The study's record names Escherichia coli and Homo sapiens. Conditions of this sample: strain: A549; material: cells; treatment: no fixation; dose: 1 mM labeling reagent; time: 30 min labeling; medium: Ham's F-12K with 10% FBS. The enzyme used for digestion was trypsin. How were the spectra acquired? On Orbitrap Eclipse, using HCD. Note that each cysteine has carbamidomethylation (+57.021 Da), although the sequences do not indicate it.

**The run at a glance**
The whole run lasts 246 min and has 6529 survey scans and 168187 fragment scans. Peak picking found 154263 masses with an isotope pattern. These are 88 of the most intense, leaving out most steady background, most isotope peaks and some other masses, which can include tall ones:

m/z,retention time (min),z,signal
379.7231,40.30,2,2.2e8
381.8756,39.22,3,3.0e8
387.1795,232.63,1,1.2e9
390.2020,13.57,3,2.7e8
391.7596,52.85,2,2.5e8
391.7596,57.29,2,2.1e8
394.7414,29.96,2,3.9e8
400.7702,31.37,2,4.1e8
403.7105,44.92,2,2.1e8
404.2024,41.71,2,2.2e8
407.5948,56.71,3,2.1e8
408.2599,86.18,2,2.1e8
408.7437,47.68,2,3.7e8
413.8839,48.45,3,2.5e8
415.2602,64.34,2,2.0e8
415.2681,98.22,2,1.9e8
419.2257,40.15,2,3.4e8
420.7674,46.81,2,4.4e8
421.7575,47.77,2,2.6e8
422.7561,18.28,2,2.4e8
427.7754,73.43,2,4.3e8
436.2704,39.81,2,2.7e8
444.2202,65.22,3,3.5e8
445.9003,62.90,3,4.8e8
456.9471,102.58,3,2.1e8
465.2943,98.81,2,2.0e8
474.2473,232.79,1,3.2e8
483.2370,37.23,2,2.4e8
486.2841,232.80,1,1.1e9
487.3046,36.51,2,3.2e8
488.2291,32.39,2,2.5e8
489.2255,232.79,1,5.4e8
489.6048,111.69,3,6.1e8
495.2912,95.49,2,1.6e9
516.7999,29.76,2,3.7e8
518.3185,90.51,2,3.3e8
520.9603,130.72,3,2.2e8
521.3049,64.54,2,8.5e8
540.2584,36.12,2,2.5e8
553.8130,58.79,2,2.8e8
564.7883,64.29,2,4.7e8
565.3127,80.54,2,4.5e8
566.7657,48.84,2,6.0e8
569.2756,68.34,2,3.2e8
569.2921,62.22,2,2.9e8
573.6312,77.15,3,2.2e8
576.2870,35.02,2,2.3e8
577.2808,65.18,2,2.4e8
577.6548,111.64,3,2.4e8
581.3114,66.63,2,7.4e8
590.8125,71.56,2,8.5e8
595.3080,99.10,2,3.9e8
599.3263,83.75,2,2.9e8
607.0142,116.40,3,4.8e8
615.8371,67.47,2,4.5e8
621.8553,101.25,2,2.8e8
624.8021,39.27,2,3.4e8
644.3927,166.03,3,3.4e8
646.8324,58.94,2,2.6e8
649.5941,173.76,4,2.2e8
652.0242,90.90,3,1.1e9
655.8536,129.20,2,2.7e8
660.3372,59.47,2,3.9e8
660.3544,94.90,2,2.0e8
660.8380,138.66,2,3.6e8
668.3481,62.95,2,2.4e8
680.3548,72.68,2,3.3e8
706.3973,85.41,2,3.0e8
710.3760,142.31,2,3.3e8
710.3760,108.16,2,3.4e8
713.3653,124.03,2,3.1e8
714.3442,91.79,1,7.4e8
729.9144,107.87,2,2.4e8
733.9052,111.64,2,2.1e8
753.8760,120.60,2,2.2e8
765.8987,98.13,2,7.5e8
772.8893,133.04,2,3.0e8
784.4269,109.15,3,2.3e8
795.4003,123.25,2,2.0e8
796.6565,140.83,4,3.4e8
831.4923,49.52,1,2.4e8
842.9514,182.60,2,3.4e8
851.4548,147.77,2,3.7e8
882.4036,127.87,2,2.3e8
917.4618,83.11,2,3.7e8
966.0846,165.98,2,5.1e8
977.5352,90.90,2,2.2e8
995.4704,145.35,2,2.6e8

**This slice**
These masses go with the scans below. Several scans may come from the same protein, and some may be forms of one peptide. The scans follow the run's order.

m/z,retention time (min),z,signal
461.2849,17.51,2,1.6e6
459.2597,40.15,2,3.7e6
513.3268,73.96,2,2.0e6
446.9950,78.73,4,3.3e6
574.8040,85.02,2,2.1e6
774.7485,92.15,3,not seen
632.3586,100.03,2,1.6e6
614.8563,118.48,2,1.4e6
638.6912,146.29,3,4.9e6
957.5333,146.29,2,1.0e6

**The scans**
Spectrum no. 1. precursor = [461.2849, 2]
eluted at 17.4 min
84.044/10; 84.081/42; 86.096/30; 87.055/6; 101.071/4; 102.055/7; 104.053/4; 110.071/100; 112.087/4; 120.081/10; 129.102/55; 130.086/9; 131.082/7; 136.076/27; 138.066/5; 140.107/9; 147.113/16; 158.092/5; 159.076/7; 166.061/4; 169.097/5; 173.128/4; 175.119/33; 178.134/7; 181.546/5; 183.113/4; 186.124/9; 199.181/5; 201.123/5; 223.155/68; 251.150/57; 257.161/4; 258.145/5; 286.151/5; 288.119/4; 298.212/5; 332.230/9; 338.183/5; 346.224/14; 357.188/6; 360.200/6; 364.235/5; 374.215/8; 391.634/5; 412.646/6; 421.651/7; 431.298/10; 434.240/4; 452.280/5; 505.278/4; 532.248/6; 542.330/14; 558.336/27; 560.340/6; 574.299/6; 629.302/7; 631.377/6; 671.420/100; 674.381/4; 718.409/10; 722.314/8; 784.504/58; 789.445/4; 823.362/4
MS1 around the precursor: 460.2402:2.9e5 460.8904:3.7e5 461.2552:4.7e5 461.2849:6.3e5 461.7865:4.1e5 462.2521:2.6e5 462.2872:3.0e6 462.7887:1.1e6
Fragment annotation: 175.119 y1+, 374.215 y3+, 558.336 y4+, 671.420 y5+, 784.504 y6+, 251.150 b2+, 364.235 b3+, 158.092 y1-NH3+, 286.151 y2-NH3+, 357.188 y3-NH3+, 346.224 b3-H2O+, 223.155 a2+, 452.280 precursor-H2O++, 298.212 internal IK(+56.03), 84.044 Q-NH3 immonium, 86.096 L/I immonium, 101.071 Q immonium, 110.071 H immonium, 112.087 R-NH3 immonium
Sequence: HLIK(+56.03)AQR
Confidence: 90%

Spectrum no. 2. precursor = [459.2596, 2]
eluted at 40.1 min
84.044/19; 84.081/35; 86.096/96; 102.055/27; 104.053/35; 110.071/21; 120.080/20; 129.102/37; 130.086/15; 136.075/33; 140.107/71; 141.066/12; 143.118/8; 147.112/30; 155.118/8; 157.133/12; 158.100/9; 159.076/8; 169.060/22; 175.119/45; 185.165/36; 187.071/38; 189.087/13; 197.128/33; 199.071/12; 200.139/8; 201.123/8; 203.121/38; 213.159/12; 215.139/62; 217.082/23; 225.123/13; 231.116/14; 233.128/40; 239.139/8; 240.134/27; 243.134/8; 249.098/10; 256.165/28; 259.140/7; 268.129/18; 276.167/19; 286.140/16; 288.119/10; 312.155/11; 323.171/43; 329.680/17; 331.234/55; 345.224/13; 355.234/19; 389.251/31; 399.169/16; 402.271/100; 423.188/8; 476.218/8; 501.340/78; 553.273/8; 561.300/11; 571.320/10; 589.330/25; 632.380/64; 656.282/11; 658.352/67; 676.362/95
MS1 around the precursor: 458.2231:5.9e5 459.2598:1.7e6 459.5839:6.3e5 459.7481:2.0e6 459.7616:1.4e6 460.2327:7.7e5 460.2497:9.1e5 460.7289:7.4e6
Fragment annotation: 147.112 y1+, 331.234 y2+, 402.271 y3+, 501.340 y4+, 632.380 y5+, 187.071 b2+, 286.140 b3+, 129.102 y1-H2O+, 130.086 y1-NH3+, 169.060 b2-H2O+, 268.129 b3-H2O+, 399.169 b4-H2O+, 102.055 a1+, 159.076 a2+, 355.234 internal VAK(+56.03), 84.044 E-H2O immonium, 84.081 K-NH3 immonium, 104.053 M immonium
Sequence: EGVMVAK(+56.03)K
Confidence: 90%

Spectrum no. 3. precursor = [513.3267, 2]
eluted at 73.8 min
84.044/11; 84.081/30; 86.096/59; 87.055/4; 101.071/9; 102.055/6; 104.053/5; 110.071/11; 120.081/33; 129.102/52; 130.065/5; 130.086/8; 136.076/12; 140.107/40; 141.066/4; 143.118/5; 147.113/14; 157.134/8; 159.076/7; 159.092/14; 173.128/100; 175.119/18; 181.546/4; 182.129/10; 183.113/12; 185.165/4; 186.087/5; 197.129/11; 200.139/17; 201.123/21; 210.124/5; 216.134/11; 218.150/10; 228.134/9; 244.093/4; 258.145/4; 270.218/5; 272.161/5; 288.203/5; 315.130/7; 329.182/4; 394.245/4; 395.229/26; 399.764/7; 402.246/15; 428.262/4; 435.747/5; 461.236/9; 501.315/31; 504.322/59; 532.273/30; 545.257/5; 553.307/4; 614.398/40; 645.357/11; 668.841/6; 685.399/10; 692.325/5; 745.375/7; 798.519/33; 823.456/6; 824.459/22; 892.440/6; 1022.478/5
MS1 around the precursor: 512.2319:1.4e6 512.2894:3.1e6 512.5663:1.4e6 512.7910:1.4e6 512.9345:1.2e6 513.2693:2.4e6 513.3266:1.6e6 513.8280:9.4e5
Fragment annotation: 175.119 y1+, 288.203 y2+, 402.246 y3+, 501.315 y4+, 614.398 y5+, 798.519 y6+, 399.764 y6++, 228.134 b2+, 210.124 b2-H2O+, 394.245 b3-H2O+, 395.229 b3-NH3+, 101.071 a1+, 200.139 a2+, 504.322 precursor-H2O++, 84.044 Q-NH3 immonium, 86.096 L/I immonium, 87.055 N immonium
Sequence: QVK(+56.03)LVNIR
Confidence: 90%

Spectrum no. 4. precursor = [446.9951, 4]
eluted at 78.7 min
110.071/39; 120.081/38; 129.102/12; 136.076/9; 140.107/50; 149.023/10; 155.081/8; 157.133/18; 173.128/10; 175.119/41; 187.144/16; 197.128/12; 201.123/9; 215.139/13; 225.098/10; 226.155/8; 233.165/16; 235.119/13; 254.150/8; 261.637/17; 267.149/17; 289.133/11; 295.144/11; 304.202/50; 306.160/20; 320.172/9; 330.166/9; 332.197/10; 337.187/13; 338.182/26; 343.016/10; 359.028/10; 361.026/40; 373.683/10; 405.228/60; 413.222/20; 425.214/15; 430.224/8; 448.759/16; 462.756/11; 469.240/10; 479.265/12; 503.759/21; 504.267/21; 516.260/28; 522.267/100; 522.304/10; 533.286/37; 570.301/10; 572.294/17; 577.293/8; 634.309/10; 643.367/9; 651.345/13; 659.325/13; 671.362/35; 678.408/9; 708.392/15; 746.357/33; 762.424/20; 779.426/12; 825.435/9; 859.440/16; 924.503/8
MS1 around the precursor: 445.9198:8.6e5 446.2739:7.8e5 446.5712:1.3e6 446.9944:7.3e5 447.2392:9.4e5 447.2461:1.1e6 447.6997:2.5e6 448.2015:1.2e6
Fragment annotation: 175.119 y1+, 306.160 y2+, 405.228 y3+, 533.286 y4+, 267.149 y4++, 201.123 b2+, 338.182 b3+, 572.294 b5+, 671.362 b6+, 825.435 b8+, 413.222 b8++, 924.503 b9+, 462.756 b9++, 570.301 b11++, 289.133 y2-NH3+, 516.260 y4-NH3+, 320.172 b3-H2O+, 173.128 a2+, 643.367 a6+, 254.150 internal VPG, 469.240 internal PGVTN, 110.071 H immonium
Sequence: SLHPHVPGVTNLQVMR
Confidence: 99%

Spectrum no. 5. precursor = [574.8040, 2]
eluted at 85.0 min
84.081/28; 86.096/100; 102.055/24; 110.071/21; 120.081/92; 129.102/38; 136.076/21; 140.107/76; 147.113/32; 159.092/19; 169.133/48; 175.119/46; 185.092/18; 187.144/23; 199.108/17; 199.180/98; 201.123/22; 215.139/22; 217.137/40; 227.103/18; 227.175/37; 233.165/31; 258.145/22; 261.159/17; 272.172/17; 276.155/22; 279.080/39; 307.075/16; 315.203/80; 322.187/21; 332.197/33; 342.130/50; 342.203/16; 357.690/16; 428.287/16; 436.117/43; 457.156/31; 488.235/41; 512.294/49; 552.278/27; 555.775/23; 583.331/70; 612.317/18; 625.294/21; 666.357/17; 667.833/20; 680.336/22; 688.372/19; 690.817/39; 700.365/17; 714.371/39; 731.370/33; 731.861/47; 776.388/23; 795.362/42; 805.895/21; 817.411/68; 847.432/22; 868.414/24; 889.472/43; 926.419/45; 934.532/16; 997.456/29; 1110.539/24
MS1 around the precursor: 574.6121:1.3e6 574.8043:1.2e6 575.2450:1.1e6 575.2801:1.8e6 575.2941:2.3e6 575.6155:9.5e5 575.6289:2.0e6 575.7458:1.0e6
Fragment annotation: 147.113 y1+, 315.203 y3+, 428.287 y4+, 688.372 y6+, 817.411 y7+, 332.197 b2+, 129.102 y1-H2O+, 201.123 y2-NH3+, 84.081 K-NH3 immonium, 86.096 L/I immonium, 102.055 E immonium, 120.081 F immonium
Sequence: FK(+56.03)EMELPAK
Confidence: 90%

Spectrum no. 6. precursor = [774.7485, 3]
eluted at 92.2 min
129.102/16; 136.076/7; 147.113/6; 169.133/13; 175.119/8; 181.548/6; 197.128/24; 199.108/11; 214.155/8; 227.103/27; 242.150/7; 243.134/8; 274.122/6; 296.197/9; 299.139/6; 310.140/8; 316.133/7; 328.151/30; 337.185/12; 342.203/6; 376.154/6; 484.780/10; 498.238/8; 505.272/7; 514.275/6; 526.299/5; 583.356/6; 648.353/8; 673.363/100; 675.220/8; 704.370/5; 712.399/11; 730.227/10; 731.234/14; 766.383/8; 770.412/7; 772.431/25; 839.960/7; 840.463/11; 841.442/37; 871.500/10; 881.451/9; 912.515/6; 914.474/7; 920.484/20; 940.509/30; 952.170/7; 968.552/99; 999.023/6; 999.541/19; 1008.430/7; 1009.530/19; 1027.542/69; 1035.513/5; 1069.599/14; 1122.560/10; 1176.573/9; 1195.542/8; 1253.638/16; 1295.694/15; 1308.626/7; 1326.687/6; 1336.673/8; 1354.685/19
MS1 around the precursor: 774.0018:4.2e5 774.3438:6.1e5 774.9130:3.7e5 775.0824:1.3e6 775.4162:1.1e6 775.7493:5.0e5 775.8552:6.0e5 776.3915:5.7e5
Fragment annotation: 175.119 y1+, 505.272 y4+, 673.363 y6+, 337.185 y6++, 772.431 y7+, 871.500 y8+, 968.552 y9+, 484.780 y9++, 1069.599 y10+, 1295.694 y12+, 648.353 y12++, 583.356 b4+, 712.399 b5+, 841.442 b6+, 940.509 b7+, 1027.542 b8+, 514.275 b8++, 1253.638 b10+, 1354.685 b11+, 526.299 y10-H2O++, 1009.530 b8-H2O+, 1336.673 b11-H2O+, 912.515 a7+, 999.541 a8+, 1326.687 a11+, 169.133 internal PV-CO, 197.128 internal PV, 199.108 internal TP, 227.103 internal PE, 243.134 internal EL, 296.197 internal PVV, 310.140 internal PET-H2O, 328.151 internal PET
Sequence: RK(+56.03)ELEEVSPETPVVPATTQR
Confidence: 90%

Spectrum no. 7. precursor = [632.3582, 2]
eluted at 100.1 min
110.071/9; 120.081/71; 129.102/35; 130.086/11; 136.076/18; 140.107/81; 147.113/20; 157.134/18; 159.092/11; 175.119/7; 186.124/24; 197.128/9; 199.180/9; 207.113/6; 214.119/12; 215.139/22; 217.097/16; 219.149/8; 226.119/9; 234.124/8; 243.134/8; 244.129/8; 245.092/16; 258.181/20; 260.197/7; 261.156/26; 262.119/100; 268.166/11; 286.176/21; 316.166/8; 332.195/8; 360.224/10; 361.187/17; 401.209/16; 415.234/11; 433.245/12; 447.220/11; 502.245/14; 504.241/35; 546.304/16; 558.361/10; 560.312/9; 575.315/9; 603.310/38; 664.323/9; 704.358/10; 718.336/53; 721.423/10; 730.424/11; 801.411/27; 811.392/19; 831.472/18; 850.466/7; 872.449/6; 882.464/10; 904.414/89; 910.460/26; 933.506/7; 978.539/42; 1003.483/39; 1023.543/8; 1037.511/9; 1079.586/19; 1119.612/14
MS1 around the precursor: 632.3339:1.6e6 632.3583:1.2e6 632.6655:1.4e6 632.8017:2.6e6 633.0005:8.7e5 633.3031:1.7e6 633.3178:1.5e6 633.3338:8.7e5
Fragment annotation: 147.113 y1+, 261.156 y2+, 360.224 y3+, 546.304 y4+, 730.424 y5+, 831.472 y6+, 978.539 y7+, 1079.586 y8+, 286.176 b2+, 433.245 b3+, 129.102 y1-H2O+, 130.086 y1-NH3+, 244.129 y2-NH3+, 268.166 b2-H2O+, 415.234 b3-H2O+, 157.134 a1+, 258.181 a2+, 120.081 F immonium, 159.092 W immonium
Sequence: K(+56.03)TFTK(+56.03)WVNK
Confidence: 90%

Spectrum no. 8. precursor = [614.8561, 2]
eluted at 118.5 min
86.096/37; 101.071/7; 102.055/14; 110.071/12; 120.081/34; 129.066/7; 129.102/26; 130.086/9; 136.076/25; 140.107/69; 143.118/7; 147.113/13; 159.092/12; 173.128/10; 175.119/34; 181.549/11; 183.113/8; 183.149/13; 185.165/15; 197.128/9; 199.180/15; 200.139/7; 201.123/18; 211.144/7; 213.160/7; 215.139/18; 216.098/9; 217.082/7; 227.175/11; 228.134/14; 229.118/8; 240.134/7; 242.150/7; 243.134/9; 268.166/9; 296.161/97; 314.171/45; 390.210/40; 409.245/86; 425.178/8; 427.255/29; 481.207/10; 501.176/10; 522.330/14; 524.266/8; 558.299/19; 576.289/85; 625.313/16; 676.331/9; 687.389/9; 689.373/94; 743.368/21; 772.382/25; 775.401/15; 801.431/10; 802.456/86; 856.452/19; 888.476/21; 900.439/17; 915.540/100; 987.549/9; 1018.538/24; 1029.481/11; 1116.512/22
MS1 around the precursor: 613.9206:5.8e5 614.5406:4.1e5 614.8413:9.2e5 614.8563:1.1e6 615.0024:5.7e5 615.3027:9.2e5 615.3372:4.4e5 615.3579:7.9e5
Fragment annotation: 175.119 y1+, 390.210 y3+, 576.289 y4+, 689.373 y5+, 802.456 y6+, 915.540 y7+, 314.171 b2+, 427.255 b3+, 296.161 b2-H2O+, 409.245 b3-H2O+, 522.330 b4-H2O+, 102.055 a1+, 199.180 internal LL-CO, 216.098 internal SQ, 227.175 internal LL, 86.096 L/I immonium, 101.071 Q immonium, 159.092 W immonium
Sequence: EK(+56.03)LLLWSQR
Confidence: 90%

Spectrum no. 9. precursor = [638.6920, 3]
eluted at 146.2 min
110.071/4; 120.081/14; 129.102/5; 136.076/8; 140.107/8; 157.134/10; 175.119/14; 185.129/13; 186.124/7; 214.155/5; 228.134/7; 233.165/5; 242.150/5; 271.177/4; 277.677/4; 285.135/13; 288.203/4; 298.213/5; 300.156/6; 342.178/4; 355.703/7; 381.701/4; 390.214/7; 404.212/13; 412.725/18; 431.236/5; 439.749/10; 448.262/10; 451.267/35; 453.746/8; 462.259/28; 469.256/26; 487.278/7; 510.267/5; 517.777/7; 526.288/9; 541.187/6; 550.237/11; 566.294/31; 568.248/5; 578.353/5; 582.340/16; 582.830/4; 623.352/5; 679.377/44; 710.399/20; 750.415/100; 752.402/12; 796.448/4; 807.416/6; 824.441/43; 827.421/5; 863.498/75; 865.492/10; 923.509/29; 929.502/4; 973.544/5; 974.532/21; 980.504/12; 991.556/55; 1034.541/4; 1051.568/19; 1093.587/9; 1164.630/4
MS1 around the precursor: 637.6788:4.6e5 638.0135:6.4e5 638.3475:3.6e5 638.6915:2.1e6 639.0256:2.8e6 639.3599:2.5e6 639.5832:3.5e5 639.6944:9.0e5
Fragment annotation: 175.119 y1+, 288.203 y2+, 451.267 y3+, 566.294 y4+, 679.377 y5+, 750.415 y6+, 863.498 y7+, 991.556 y8+, 285.135 b2+, 469.256 b3+, 582.340 b4+, 710.399 b5+, 355.703 b5++, 824.441 b6+, 412.725 b6++, 923.509 b7+, 462.259 b7++, 1051.568 b8+, 526.288 b8++, 582.830 b9++, 271.177 y2-NH3+, 973.544 y8-H2O+, 974.532 y8-NH3+, 487.278 y8-H2O++, 807.416 b6-NH3+, 404.212 b6-NH3++, 453.746 b7-NH3++, 1034.541 b8-NH3+, 517.777 b8-NH3++, 796.448 a6+, 157.134 internal IA-CO, 185.129 internal IA, 214.155 internal LQ-CO, 228.134 internal VQ, 242.150 internal LQ, 298.213 internal K(+56.03)L, 300.156 internal ALD, 342.178 internal QNV, 110.071 H immonium, 120.081 F immonium, 136.076 Y immonium
Sequence: FHK(+56.03)LQNVQIALDYLR
Confidence: 90%

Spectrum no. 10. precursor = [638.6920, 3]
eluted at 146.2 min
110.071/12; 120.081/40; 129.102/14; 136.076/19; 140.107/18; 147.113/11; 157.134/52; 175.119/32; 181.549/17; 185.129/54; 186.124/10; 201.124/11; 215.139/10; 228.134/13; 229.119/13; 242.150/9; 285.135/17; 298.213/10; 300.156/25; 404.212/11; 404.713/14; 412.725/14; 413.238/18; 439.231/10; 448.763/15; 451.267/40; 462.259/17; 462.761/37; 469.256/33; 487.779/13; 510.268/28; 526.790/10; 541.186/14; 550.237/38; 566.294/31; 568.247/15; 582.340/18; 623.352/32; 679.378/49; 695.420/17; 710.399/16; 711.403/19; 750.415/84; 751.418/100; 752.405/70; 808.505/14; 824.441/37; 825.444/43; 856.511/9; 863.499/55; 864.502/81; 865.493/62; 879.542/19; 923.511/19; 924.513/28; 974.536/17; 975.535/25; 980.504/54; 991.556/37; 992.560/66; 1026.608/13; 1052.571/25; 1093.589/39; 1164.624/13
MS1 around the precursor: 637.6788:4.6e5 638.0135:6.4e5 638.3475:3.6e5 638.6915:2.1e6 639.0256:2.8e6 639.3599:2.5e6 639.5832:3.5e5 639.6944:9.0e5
Same precursor as scan 9 and at about the same time. Shared peaks include that scan's b7++, y1+, y3+, y4+, y5+, y6+, y7+ and y8+.
Fragment annotation: 175.119 y1+, 451.267 y3+, 566.294 y4+, 679.378 y5+, 750.415 y6+, 863.499 y7+, 991.556 y8+, 285.135 b2+, 469.256 b3+, 582.340 b4+, 710.399 b5+, 824.441 b6+, 412.725 b6++, 923.511 b7+, 462.259 b7++, 974.536 y8-NH3+, 404.212 b6-NH3++, 298.213 internal IAL, 300.156 internal ALD, 413.238 internal IALD, 110.071 H immonium, 120.081 F immonium, 136.076 Y immonium
Sequence: FHK(+56.03)LQNVQIALDYLR
Confidence: 90%

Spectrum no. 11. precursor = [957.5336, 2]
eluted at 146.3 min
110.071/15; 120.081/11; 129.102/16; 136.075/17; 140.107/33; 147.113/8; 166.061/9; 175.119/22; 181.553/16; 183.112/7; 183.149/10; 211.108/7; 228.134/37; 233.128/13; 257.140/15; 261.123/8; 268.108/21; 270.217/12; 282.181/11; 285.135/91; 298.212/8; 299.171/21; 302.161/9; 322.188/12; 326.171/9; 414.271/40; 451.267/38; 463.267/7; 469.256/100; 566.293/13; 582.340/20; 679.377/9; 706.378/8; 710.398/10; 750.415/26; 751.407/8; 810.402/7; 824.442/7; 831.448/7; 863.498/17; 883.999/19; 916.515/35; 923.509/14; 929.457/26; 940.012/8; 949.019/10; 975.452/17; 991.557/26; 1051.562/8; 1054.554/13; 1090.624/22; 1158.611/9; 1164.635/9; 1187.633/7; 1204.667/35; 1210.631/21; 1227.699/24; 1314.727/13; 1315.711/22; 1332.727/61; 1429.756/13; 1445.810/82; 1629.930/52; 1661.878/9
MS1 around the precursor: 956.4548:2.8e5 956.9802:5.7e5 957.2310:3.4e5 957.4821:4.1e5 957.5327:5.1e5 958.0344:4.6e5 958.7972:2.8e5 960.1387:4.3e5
Same neutral mass as scan 9, in a different charge state and at about the same time. The peaks in common include scan 9's b8+, y1+, y3+, y4+, y5+, y6+, y7+ and y8+.
Fragment annotation: 175.119 y1+, 451.267 y3+, 566.293 y4+, 679.377 y5+, 750.415 y6+, 863.498 y7+, 991.557 y8+, 1090.624 y9+, 1204.667 y10+, 1332.727 y11+, 1445.810 y12+, 1629.930 y13+, 883.999 y14++, 285.135 b2+, 469.256 b3+, 582.340 b4+, 710.398 b5+, 824.442 b6+, 923.509 b7+, 1051.562 b8+, 1187.633 y10-NH3+, 1314.727 y11-H2O+, 1315.711 y11-NH3+, 257.140 a2+, 949.019 precursor-NH3++, 228.134 internal VQ, 270.217 internal K(+56.03)L-CO, 298.212 internal K(+56.03)L, 322.188 internal HK(+56.03), 110.071 H immonium, 120.081 F immonium, 136.075 Y immonium
Sequence: FHK(+56.03)LQNVQIALDYLR
Confidence: 90%

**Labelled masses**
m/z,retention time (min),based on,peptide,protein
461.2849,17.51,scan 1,HLIK(+56.03)AQR,PLEC
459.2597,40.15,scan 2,EGVMVAK(+56.03)K,PLEC (or a close relative)
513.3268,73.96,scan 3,QVK(+56.03)LVNIR,PLEC (or a close relative)
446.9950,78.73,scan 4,SLHPHVPGVTNLQVMR,PLEC
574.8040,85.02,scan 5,FK(+56.03)EMELPAK,PLEC
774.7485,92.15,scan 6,RK(+56.03)ELEEVSPETPVVPATTQR,PLEC
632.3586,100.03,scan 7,K(+56.03)TFTK(+56.03)WVNK,PLEC (or a close relative)
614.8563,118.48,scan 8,EK(+56.03)LLLWSQR,PLEC
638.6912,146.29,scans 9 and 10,FHK(+56.03)LQNVQIALDYLR,PLEC
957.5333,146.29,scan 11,FHK(+56.03)LQNVQIALDYLR,PLEC

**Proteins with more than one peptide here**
- Scans 1, 2, 3, 4, 5, 6, 7, 8, 9, 10 and 11: 9 peptides of Plectin (PLEC, Q15149). These scans cover residues 22-29, 35-50, 142-161, 183-198, 234-248, 251-258, 299-307 and 461-469 of its 4684 residues. 3 of the peptides could also come from a close relative.